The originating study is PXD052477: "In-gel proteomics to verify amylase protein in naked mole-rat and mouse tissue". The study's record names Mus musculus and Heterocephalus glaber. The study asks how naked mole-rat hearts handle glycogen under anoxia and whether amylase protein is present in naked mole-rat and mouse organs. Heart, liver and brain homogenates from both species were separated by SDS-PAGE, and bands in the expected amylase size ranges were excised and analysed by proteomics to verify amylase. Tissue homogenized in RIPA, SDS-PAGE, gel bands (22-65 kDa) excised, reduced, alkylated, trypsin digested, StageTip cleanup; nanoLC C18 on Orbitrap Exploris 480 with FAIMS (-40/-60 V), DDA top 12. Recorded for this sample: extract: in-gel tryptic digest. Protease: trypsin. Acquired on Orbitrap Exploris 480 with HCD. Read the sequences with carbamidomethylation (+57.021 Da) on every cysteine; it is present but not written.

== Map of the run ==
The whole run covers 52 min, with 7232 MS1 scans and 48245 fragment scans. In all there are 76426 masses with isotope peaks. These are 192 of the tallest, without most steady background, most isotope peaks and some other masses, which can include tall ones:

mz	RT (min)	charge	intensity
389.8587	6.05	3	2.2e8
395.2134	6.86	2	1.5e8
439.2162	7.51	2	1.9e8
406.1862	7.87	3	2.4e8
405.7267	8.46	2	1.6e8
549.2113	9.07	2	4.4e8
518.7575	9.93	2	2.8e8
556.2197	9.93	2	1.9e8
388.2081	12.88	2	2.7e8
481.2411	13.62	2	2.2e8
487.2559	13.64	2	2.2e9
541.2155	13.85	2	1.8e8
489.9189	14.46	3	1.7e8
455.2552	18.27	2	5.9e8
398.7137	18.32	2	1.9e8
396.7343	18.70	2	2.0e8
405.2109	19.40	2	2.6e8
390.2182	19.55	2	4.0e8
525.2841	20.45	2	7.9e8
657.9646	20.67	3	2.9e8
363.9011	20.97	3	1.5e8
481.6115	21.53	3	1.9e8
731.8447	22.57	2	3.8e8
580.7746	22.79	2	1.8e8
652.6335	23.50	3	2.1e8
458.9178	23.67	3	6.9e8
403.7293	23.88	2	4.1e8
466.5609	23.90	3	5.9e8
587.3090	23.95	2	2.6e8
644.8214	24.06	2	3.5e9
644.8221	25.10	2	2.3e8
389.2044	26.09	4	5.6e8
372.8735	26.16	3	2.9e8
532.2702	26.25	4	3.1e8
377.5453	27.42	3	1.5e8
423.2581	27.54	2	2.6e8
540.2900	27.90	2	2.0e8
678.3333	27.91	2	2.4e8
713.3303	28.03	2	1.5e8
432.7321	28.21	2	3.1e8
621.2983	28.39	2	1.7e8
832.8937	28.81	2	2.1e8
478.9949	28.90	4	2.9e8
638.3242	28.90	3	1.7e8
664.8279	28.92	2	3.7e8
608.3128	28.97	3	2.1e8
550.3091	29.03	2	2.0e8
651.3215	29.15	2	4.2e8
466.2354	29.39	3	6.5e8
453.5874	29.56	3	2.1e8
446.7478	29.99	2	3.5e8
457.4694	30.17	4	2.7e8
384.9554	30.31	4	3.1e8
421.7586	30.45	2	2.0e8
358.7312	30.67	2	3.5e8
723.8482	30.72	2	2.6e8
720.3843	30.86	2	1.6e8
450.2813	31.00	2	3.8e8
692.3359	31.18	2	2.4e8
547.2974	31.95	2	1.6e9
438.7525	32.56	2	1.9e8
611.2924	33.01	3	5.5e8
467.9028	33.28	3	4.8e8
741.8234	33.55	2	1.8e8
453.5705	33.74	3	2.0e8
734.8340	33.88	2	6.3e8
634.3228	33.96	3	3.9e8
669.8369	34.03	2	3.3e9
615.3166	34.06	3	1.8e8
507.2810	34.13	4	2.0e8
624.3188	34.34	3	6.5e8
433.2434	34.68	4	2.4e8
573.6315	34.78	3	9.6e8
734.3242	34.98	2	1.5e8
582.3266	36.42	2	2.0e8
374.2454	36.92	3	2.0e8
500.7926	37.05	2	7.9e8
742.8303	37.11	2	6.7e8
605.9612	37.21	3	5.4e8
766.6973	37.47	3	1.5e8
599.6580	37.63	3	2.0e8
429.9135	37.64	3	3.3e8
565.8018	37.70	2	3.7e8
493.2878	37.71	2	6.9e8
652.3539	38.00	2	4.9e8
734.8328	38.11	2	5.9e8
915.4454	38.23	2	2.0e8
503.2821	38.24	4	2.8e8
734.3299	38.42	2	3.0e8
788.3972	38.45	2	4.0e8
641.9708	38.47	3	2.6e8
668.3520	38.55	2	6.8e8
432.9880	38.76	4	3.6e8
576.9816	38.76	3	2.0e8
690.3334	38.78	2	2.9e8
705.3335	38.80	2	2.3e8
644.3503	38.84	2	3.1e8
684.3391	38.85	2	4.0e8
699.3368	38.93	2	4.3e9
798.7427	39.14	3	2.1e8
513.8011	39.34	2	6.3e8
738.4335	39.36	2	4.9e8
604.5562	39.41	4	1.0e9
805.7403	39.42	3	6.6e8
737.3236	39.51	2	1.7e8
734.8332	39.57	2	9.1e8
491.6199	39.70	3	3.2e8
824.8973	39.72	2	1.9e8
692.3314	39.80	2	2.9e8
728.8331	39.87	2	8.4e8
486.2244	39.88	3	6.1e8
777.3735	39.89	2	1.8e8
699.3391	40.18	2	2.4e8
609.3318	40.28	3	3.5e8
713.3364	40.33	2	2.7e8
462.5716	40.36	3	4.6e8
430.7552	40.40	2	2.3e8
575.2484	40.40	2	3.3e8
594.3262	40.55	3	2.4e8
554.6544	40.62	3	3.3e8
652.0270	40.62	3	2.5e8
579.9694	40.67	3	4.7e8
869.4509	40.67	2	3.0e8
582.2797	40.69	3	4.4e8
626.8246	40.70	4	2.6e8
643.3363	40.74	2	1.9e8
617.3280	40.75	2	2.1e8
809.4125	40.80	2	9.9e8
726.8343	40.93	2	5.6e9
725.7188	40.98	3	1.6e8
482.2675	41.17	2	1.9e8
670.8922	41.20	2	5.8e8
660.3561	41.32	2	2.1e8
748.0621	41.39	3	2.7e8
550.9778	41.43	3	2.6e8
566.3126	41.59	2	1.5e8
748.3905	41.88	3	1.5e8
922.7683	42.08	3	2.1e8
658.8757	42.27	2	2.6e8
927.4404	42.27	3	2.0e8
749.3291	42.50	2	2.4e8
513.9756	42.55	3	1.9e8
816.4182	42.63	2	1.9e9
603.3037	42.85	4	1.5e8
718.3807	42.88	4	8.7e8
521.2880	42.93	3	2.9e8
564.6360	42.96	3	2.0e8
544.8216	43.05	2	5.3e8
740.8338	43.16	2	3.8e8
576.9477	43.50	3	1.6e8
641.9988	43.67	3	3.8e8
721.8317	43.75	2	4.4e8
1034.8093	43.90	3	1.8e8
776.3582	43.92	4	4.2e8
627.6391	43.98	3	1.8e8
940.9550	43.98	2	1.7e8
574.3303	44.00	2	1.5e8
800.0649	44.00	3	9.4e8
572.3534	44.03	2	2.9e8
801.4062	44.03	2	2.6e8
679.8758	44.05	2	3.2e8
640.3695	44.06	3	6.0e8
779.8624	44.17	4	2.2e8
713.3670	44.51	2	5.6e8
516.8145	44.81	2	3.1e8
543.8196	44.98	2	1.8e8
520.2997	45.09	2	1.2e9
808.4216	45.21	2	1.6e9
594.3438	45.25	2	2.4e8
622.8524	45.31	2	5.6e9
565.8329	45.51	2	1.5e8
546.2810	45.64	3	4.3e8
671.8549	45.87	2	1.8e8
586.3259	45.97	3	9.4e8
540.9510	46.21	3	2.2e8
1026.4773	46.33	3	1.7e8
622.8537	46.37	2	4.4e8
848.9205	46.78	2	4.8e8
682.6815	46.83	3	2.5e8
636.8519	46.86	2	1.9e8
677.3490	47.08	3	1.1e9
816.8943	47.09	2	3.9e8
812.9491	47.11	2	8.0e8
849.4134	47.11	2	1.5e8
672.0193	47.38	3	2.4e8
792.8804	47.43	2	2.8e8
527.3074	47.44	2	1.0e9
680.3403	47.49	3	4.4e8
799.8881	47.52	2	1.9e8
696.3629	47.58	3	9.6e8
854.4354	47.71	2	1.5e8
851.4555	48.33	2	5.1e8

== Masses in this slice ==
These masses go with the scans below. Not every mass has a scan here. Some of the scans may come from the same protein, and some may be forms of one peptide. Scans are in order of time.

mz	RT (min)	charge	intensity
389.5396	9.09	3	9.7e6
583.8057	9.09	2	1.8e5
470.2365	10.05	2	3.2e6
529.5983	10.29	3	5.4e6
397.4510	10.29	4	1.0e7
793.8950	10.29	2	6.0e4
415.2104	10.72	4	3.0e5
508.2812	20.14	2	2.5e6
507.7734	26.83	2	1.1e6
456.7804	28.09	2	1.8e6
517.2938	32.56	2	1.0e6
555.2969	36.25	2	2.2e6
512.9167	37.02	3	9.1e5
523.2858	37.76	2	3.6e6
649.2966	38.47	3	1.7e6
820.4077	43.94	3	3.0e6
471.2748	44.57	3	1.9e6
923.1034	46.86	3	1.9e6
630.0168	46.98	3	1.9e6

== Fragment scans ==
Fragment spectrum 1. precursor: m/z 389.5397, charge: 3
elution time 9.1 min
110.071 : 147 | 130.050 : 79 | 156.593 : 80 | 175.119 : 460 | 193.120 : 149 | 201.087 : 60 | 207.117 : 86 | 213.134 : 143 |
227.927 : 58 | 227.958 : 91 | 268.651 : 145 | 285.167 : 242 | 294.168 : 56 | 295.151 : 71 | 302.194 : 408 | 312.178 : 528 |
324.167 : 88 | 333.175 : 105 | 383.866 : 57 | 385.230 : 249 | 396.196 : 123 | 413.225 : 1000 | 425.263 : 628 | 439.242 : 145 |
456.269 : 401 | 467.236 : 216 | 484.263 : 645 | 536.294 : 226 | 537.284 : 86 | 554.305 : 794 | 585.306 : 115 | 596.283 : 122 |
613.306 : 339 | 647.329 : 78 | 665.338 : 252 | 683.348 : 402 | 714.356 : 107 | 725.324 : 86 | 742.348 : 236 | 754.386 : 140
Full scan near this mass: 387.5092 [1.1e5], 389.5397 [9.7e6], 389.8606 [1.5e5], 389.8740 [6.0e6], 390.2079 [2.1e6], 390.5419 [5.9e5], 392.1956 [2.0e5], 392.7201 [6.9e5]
Peak labels: y1 +R at 175.119; y2 +H at 312.178; y2^2+ at 156.593; y3 +L at 425.263; y3^2+ at 213.134; y4 +E at 554.305; y5 +E at 683.348; y6 +A at 754.386; b3 +RAG at 285.167; b4 +Q at 413.225; b4^2+ at 207.117; b5 +A at 484.263; b6 +E at 613.306; b7 +E at 742.348; y2-H2O at 294.168; y2-NH3 at 295.151; y4-H2O at 536.294; y4-H2O^2+ at 268.651; y5-H2O at 665.338; y5-H2O^2+ at 333.175; b4-NH3 at 396.196; b5-NH3 at 467.236; b6-NH3 at 596.283; b7-NH3 at 725.324; a4 at 385.230; a5 at 456.269; a7 at 714.356; p-NH3^3+ at 383.866; internal AE at 201.087; imm(H) at 110.071
Peptide: RAGQAEELHR (high, 99%)

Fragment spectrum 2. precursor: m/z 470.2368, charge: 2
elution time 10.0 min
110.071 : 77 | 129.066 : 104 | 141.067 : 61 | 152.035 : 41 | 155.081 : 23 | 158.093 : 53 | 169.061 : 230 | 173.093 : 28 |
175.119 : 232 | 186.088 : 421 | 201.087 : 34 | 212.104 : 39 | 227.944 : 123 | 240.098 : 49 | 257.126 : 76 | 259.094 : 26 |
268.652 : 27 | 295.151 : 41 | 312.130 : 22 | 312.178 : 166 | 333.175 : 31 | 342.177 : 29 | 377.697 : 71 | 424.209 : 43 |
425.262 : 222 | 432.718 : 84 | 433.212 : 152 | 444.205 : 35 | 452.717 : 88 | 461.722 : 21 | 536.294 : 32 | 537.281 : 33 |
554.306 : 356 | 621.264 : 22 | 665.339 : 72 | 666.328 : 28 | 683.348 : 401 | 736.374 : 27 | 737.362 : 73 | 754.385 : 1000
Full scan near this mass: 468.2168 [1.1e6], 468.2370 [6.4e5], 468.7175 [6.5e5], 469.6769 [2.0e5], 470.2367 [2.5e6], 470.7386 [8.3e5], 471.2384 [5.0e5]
Relative to scan 1, this peptide measures about 227.14 Da lighter. Shared peaks include scan 1's y1, y2, y3, y4, y5 and y6. Moved by the same mass: scan 1's b4 to 186.088 (b2 here), b5 to 257.126 (b3 here).
Peak labels: y1 +R at 175.119; y2 +H at 312.178; y3 +L at 425.262; y4 +E at 554.306; y5 +E at 683.348; y5^2+ at 342.177; y6 +A at 754.385; y6^2+ at 377.697; b2 +GQ at 186.088; b3 +A at 257.126; y2-NH3 at 295.151; y4-H2O at 536.294; y4-NH3 at 537.281; y4-H2O^2+ at 268.652; y5-H2O at 665.339; y5-H2O^2+ at 333.175; y6-H2O at 736.374; y6-NH3 at 737.362; y7-H2O^2+ at 432.718; y7-NH3^2+ at 433.212; b2-NH3 at 169.061; b3-NH3 at 240.098; a2 at 158.093; p-NH3^2+ at 461.722; internal AE-CO at 173.093; internal AE at 201.087; internal EE at 259.094; imm(H) at 110.071
Peptide: GQAEELHR (high, 99%)

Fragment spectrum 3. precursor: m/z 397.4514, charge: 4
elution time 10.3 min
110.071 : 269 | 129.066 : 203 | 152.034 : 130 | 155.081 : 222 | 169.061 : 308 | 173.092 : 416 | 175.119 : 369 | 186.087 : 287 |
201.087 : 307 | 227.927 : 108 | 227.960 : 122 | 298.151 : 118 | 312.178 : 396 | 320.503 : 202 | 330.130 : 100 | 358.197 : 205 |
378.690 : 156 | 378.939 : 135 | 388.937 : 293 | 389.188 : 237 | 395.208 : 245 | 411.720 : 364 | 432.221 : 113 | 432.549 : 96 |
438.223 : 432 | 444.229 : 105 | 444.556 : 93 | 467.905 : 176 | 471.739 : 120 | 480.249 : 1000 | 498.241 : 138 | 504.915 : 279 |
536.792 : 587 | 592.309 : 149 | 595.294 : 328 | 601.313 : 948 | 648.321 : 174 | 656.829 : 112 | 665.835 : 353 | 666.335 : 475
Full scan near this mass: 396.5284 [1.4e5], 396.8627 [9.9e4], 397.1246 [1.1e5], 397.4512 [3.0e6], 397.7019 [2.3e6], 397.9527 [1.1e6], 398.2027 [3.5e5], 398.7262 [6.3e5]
Against scan 2, the neutral mass is about 647.32 Da heavier. The peaks in common include that scan's b2, y1 and y2. Shifted by that mass, divided by the ion's charge: scan 2's y5^2+ to 665.835 (y11^2+ here).
Peak labels: y1 +R at 175.119; y2 +H at 312.178; y4 +GE at 498.241; y5 +P at 595.294; y5^2+ at 298.151; y6 +A at 666.335; y7^2+ +R at 411.720; y8^2+ +H at 480.249; y8^3+ at 320.503; y9^2+ +L at 536.792; y9^3+ at 358.197; y10^2+ +E at 601.313; y11^2+ +E at 665.835; y11^3+ at 444.229; y12^3+ +A at 467.905; b2 +GQ at 186.087; y6-H2O at 648.321; y8-NH3^2+ at 471.739; y10-H2O^2+ at 592.309; y11-H2O^2+ at 656.829; b2-NH3 at 169.061; internal PG at 155.081; internal AE-CO at 173.092; internal AE at 201.087; internal AEE at 330.130; imm(H) at 110.071
Peptide: GQAEELHRAPGEHR (high, 99%)

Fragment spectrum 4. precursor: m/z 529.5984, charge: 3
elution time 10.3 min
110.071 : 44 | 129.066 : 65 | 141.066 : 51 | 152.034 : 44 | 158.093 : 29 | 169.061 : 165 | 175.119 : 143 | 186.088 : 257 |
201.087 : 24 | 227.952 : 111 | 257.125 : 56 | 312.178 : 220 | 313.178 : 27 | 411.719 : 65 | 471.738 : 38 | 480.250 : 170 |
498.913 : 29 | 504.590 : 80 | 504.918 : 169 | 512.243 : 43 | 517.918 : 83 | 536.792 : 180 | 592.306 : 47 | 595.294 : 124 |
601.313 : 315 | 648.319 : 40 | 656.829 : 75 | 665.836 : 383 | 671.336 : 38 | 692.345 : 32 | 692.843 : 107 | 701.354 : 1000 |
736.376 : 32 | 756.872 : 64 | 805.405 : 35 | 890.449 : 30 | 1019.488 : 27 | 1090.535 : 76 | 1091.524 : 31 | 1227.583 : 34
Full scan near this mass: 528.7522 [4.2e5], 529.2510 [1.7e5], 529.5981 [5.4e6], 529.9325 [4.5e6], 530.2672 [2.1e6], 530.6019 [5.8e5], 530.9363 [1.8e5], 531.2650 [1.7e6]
Same neutral mass as scan 3, in a different charge state and at about the same time. Shared peaks include that scan's y1, y2, y5, y7^2+, y8^2+, y9^2+, y10^2+ and y11^2+.
Peak labels: y1 +R at 175.119; y2 +H at 312.178; y5 +PGE at 595.294; y7^2+ +RA at 411.719; y8^2+ +H at 480.250; y9^2+ +L at 536.792; y10^2+ +E at 601.313; y11^2+ +E at 665.836; y12^2+ +A at 701.354; b2 +GQ at 186.088; b3 +A at 257.125; y6-H2O at 648.319; y7-NH3 at 805.405; y8-NH3^2+ at 471.738; y10-H2O^2+ at 592.306; y11-H2O^2+ at 656.829; y12-H2O^2+ at 692.345; y12-NH3^2+ at 692.843; y13-NH3^2+ at 756.872; b2-NH3 at 169.061; a2 at 158.093; internal AE at 201.087; imm(H) at 110.071
Peptide: GQAEELHRAPGEHR (high, 99%)

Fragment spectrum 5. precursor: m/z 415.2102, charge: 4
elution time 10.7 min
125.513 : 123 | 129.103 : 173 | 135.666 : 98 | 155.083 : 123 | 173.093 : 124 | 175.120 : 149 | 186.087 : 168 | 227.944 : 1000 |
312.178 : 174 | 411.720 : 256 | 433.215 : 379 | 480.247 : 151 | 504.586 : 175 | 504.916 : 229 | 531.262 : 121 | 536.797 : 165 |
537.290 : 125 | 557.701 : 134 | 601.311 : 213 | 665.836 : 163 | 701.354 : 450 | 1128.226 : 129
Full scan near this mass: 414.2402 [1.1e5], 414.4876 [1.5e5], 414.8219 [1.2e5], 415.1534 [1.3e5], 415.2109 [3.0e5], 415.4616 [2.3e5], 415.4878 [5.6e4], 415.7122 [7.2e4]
Against scan 3, the neutral mass is about 71.04 Da heavier. The peaks in common include that scan's y1, y2, y7^2+, y8^2+, y9^2+, y10^2+ and y11^2+.
Peak labels: y1 +R at 175.120; y2 +H at 312.178; y7^2+ at 411.720; y8^2+ +H at 480.247; y9^2+ +L at 536.797; y10^2+ +E at 601.311; y11^2+ +E at 665.836; y12^2+ +A at 701.354
Peptide: AGQAEELHRAPGEHR (high, 99%)

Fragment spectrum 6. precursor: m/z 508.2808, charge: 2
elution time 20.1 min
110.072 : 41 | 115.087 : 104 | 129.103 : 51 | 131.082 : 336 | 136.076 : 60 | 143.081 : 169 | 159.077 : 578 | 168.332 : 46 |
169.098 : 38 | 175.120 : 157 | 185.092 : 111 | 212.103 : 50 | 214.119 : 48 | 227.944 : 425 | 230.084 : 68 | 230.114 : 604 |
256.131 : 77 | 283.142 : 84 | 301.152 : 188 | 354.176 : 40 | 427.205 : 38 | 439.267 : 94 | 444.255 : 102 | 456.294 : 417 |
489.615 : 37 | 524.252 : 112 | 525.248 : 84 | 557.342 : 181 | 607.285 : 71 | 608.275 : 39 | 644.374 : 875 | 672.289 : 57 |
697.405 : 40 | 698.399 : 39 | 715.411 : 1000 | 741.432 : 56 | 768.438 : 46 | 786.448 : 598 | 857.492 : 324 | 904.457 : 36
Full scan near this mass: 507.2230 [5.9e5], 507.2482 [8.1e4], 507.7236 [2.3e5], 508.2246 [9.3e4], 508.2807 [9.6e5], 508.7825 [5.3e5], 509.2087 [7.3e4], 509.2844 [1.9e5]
Peak labels: y1 +R at 175.120; y4 +PAI at 456.294; y5 +T at 557.342; y6 +S at 644.374; y7 +A at 715.411; y8 +A at 786.448; y9 +A at 857.492; b2 +SA at 159.077; b3 +A at 230.114; b4 +A at 301.152; y4-NH3 at 439.267; y7-H2O at 697.405; y8-H2O at 768.438; b3-H2O at 212.103; b4-H2O at 283.142; b5-H2O at 354.176; a2 at 131.082; internal AA-CO at 115.087; internal AA at 143.081; internal PA at 169.098; internal AAA at 214.119
Peptide: SAAAASTPAIR (high, 99%)

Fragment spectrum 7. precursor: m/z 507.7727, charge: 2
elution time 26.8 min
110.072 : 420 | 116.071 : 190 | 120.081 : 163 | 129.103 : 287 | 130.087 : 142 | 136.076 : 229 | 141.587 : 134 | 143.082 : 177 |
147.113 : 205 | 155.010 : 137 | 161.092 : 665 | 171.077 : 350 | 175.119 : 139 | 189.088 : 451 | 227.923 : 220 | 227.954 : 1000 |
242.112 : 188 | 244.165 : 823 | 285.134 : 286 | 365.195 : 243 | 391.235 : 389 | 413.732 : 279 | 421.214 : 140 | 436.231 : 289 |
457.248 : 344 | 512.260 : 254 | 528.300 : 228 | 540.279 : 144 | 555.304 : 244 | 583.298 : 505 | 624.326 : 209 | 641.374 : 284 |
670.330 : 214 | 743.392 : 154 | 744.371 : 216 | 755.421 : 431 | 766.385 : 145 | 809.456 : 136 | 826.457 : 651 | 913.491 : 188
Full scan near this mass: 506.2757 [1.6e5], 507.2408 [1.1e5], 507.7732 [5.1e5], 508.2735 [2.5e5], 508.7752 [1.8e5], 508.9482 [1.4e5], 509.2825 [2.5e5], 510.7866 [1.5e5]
Peak labels: y1 +K at 147.113; y2 +P at 244.165; y3 +F at 391.235; y5 +LH at 641.374; y6 +N at 755.421; y7 +A at 826.457; y7^2+ at 413.732; y8 +S at 913.491; y8^2+ at 457.248; b2 +TS at 189.088; y1-H2O at 129.103; y1-NH3 at 130.087; b2-H2O at 171.077; b3-H2O at 242.112; a2 at 161.092; internal HF at 285.134; internal NLH at 365.195; internal ANLH at 436.231; internal NLHF at 512.260; imm(H) at 110.072; imm(F) at 120.081
Peptide: TSANLHFPK (high, 99%)

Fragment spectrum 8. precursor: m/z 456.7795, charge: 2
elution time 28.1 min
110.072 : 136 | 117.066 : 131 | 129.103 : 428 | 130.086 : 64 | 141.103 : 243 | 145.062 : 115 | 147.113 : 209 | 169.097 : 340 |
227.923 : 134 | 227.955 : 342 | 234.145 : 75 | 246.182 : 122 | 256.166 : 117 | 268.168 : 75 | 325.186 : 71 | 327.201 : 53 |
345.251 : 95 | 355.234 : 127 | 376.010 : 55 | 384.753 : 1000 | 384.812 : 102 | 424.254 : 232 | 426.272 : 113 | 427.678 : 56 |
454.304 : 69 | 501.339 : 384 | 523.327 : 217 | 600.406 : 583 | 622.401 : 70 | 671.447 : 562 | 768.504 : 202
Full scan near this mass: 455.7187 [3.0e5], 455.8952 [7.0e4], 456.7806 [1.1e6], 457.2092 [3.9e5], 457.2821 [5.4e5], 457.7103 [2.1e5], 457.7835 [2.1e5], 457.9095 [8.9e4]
Peak labels: y1 +K at 147.113; y2 +V at 246.182; y3 +V at 345.251; y5 +GV at 501.339; y6 +V at 600.406; y7 +A at 671.447; y8 +P at 768.504; y8^2+ at 384.753; b2 +GS at 145.062; y1-H2O at 129.103; y1-NH3 at 130.086; a2 at 117.066; internal PA-CO at 141.103; internal PA at 169.097; internal VGV at 256.166; internal PAV at 268.168; internal PAVG at 325.186; internal AVGV at 327.201; internal VGVV at 355.234; internal PAVGV at 424.254; internal PAVGVV at 523.327
Peptide: GSPAVGVVVK (high, 99%)

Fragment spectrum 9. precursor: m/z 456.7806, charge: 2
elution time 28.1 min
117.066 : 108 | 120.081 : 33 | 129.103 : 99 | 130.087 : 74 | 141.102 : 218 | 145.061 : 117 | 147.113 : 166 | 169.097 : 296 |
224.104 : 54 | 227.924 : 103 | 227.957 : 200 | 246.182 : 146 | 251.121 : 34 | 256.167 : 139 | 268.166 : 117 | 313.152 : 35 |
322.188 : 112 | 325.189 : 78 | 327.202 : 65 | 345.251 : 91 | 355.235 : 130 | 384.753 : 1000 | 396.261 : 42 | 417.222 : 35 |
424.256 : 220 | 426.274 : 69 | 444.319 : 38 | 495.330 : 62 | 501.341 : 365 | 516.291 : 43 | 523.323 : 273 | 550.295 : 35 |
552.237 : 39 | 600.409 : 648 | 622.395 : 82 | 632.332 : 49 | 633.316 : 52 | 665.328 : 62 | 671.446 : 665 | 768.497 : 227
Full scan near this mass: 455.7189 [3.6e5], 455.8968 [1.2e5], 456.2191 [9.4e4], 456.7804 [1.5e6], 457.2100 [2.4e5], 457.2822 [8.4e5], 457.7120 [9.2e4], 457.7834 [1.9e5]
The same precursor as scan 8 and at about the same time. Shared peaks include scan 8's y1, y2, y3, y5, y6, y7, y8 and y8^2+.
Peak labels: y1 +K at 147.113; y2 +V at 246.182; y3 +V at 345.251; y4 +V at 444.319; y5 +G at 501.341; y6 +V at 600.409; y7 +A at 671.446; y8 +P at 768.497; y8^2+ at 384.753; b2 +GS at 145.061; b4 +PA at 313.152; y1-H2O at 129.103; y1-NH3 at 130.087; b3-H2O at 224.104; b7-H2O at 550.295; a2 at 117.066; internal PA-CO at 141.102; internal PA at 169.097; internal VGV at 256.167; internal PAV at 268.166; internal PAVG at 325.189; internal AVGV at 327.202; internal VGVV at 355.235; internal PAVGV at 424.256; internal PAVGVV at 523.323
Peptide: GSPAVGVVVK (high, 99%)

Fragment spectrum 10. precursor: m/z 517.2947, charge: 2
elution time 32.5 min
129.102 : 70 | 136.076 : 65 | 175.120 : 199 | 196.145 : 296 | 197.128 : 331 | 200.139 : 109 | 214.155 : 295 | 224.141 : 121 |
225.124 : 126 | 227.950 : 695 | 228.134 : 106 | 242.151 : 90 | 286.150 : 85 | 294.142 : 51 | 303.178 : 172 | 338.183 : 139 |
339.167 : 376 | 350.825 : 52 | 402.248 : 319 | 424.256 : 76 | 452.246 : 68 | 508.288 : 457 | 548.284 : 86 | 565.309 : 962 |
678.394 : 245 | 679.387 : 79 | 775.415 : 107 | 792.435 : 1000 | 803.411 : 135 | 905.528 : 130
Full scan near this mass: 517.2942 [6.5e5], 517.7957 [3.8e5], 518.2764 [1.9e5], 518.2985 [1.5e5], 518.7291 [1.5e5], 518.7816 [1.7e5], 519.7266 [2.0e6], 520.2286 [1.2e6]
Peak labels: y1 +R at 175.120; y2 +Q at 303.178; y3 +V at 402.248; y4 +Y at 565.309; y5 +I at 678.394; y6 +N at 792.435; y7 +L at 905.528; b2 +QL at 242.151; y2-NH3 at 286.150; y4-NH3 at 548.284; y6-NH3 at 775.415; b2-H2O at 224.141; b2-NH3 at 225.124; b3-H2O at 338.183; b3-NH3 at 339.167; b4-NH3 at 452.246; a2 at 214.155; p-H2O^2+ at 508.288; internal LN-CO at 200.139; internal LN at 228.134; imm(Y) at 136.076
Peptide: QLNIYVQR (high, 99%)

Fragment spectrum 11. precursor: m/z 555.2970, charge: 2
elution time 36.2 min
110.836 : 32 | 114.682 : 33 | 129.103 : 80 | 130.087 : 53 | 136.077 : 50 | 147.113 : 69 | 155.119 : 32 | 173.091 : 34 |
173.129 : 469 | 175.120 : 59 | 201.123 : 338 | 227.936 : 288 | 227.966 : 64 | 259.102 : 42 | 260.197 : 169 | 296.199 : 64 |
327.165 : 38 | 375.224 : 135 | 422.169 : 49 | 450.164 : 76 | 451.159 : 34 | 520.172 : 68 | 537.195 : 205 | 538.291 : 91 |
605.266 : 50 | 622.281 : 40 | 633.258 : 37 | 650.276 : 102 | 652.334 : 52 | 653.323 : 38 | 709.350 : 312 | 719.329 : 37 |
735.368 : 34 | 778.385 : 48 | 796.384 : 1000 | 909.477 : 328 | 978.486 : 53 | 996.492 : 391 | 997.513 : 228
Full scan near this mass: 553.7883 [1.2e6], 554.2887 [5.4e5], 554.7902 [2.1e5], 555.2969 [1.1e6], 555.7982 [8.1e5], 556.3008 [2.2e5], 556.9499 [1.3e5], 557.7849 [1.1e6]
Peak labels: y1 +K at 147.113; y2 +L at 260.197; y3 +D at 375.224; y4 +Y at 538.291; y5 +N at 652.334; y6 +G at 709.350; y7 +S at 796.384; y8 +I at 909.477; y9 +S at 996.492; b2 +LS at 201.123; b7 at 735.368; y1-H2O at 129.103; y1-NH3 at 130.087; y7-H2O at 778.385; y9-H2O at 978.486; b3-H2O at 296.199; a2 at 173.129; internal SGN at 259.102; internal SGNY at 422.169; internal GNYD at 450.164; imm(Y) at 136.077
Peptide: LSISGNYDLK (high, 99%)

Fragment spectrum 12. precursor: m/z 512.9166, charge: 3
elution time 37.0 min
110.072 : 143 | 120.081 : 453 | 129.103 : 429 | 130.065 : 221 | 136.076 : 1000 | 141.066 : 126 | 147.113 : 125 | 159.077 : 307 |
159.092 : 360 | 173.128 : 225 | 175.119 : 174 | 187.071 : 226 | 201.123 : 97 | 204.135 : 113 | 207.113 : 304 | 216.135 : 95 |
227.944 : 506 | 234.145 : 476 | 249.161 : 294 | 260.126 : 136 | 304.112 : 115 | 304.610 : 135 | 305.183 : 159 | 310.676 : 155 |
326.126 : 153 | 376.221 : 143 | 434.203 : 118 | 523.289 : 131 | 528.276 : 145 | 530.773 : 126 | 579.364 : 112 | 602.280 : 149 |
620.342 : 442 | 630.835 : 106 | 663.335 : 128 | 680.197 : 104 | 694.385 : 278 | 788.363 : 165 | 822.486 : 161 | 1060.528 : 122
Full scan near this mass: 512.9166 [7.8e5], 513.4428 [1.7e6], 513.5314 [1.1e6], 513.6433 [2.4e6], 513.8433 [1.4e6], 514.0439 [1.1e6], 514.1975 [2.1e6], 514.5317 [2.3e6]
Peak labels: y1 +K at 147.113; y2 +G at 204.135; y3 +T at 305.183; y4 +A at 376.221; y5 +F at 523.289; y6 +P at 620.342; y6^2+ at 310.676; b6 at 602.280; b7 +W at 788.363; y1-H2O at 129.103; imm(F) at 120.081; imm(W) at 159.092
Peptide: KAADDTWEPFATGK (high, 99%)

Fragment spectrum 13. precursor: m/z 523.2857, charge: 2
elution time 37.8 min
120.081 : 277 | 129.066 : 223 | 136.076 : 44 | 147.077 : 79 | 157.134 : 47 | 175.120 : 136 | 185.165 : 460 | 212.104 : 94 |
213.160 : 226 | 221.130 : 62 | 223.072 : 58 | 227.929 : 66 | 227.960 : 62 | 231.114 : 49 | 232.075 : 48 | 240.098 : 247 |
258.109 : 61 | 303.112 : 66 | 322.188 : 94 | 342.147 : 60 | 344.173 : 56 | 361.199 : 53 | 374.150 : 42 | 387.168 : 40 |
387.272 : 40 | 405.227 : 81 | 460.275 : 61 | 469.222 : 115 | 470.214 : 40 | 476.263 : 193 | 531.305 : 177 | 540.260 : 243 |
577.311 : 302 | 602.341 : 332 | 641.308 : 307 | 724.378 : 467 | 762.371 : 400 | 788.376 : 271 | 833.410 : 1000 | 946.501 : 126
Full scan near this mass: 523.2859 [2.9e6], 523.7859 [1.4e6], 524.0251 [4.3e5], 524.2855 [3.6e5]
Peak labels: y1 +R at 175.120; y2 +W at 361.199; y4 +AV at 531.305; y5 +A at 602.341; y6 +C at 762.371; y7 +A at 833.410; y8 +L at 946.501; b2 +VL at 213.160; y2-NH3 at 344.173; a2 at 185.165; internal AC at 232.075; internal ACA at 303.112; internal ACAA at 374.150
Peptide: VLACAAVWR (high, 99%)

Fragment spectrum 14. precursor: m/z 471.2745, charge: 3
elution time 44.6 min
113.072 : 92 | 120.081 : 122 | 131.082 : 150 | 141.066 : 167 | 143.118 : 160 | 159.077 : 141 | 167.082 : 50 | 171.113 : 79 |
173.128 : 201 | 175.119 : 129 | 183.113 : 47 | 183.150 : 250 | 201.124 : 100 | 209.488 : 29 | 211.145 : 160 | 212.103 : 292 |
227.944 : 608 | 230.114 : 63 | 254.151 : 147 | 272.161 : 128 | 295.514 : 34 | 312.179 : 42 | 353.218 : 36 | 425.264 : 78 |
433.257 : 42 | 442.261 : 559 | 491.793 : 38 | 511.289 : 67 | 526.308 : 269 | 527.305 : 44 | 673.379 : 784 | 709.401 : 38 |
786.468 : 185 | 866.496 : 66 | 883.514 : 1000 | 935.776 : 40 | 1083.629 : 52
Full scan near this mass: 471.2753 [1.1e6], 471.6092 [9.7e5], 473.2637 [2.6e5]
Peak labels: y1 +R at 175.119; y2 +H at 312.179; y3 +L at 425.264; y4 +T at 526.308; y5 +F at 673.379; y6 +I at 786.468; y7 +P at 883.514; y7^2+ at 442.261; y8^2+ +V at 491.793; y9 +T at 1083.629; b2 +GT at 159.077; b3 +A at 230.114; y7-NH3 at 866.496; y7-H2O^2+ at 433.257; b2-H2O at 141.066; b3-H2O at 212.103; b6-H2O at 511.289; a2 at 131.082; internal AV-CO at 143.118; internal AV at 171.113; internal VT-CO at 173.128; internal VT-H2O at 183.113; internal PI-CO at 183.150; internal VT at 201.124; internal PI at 211.145; internal TAV-H2O at 254.151; internal TAV at 272.161; internal PIFTLH at 709.401; imm(F) at 120.081
Peptide: GTAVTVPIFTLHR (high, 99%)

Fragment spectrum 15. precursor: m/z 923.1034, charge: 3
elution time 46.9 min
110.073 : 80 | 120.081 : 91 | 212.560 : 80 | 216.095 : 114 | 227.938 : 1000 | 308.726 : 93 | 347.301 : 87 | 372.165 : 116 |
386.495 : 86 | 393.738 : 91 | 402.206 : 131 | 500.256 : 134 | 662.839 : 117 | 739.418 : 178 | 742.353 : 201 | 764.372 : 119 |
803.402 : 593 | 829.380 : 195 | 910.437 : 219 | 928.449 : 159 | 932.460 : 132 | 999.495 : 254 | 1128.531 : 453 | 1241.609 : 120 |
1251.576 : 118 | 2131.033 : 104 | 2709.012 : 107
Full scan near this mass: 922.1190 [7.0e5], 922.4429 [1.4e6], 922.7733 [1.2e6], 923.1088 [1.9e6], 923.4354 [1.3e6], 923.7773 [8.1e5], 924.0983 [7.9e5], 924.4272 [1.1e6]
Peak labels: none
Peptide: no reliable match
Seems to contain ions of: AYHEQLSVAEITNACFEPANQM(+15.99)VK [z=3] - b3 at 372.165; b6 at 742.353; y7 at 803.402; b7 at 829.380; b8 at 928.449; b9 at 999.495; b10 at 1128.531; b11 at 1241.609

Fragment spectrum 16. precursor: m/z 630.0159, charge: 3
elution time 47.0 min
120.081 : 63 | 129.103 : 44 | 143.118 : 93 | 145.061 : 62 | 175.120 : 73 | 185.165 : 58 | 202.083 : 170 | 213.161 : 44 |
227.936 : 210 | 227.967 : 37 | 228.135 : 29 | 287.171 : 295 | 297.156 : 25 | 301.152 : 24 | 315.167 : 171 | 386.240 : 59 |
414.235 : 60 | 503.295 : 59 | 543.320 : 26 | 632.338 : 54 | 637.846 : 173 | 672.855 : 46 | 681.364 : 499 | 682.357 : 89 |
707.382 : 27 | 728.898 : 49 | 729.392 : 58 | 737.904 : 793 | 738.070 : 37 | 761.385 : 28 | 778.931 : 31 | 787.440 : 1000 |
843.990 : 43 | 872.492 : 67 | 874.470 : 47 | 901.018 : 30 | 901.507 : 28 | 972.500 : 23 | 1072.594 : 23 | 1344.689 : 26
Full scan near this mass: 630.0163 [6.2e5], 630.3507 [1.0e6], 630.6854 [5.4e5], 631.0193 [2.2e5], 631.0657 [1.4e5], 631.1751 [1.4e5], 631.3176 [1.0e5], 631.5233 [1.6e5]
Peak labels: y1 +R at 175.120; y4 +LTN at 503.295; y5 +E at 632.338; y6 +E at 761.385; y7 +L at 874.470; y10^2+ +PFR at 637.846; y11^2+ +S at 681.364; y12^2+ +I at 737.904; y13^2+ +V at 787.440; y14^2+ +I at 843.990; y15^2+ +G at 872.492; b2 +SG at 145.061; b3 +G at 202.083; b4 +I at 315.167; b5 +V at 414.235; y11-NH3 at 1344.689; y11-NH3^2+ at 672.855; y12-H2O^2+ at 728.898; y12-NH3^2+ at 729.392; y13-NH3^2+ at 778.931; b4-H2O at 297.156; a4 at 287.171; a5 at 386.240; internal IV-CO at 185.165; internal IV at 213.161; internal GGI at 228.135; imm(F) at 120.081
Peptide: SGGIVISPFRLEELTNR (high, 99%)

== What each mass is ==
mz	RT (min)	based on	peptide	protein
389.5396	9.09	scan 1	RAGQAEELHR	Rcn2
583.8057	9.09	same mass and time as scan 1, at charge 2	RAGQAEELHR	Rcn2
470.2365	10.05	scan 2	GQAEELHR	Rcn2
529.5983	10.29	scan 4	GQAEELHRAPGEHR	Rcn2
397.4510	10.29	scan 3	GQAEELHRAPGEHR	Rcn2
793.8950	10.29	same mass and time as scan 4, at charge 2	GQAEELHRAPGEHR	Rcn2
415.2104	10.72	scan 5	AGQAEELHRAPGEHR	Rcn2
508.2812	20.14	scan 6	SAAAASTPAIR	Hnrnpdl
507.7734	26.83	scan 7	TSANLHFPK	Alpha-1-antiproteinase S (G5B496)
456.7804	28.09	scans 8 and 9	GSPAVGVVVK	Ttr
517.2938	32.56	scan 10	QLNIYVQR	Alpha-1-antiproteinase S (G5B496)
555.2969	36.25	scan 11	LSISGNYDLK	Alpha-1-antiproteinase S (G5B496)
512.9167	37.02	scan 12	KAADDTWEPFATGK	Ttr
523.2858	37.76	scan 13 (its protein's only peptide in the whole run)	VLACAAVWR	TSSC1 (rests on one peptide)
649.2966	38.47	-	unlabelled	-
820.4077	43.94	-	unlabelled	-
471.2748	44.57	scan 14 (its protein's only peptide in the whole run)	GTAVTVPIFTLHR	unspecific monooxygenase (G5B8B0) (rests on one peptide)
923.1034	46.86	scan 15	unlabelled	-
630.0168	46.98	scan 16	SGGIVISPFRLEELTNR	Ccdc6

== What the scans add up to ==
- Scans 1, 2, 3, 4 and 5: 4 peptides of Reticulocalbin-2 (Rcn2, A0AAX6QFB4, Heterocephalus glaber). These scans cover residues 23-38 of its 319 residues.
- Scans 7, 10 and 11: 3 peptides of Alpha-1-antiproteinase S (LOC101717359, G5B496, Heterocephalus glaber). These scans cover residues 177-184 and 303-321 of its 415 residues.
- Scans 8, 9 and 12: 2 peptides of Transthyretin (Ttr, G5C307, Heterocephalus glaber). These scans cover residues 42-51 and 55-68 of its 147 residues.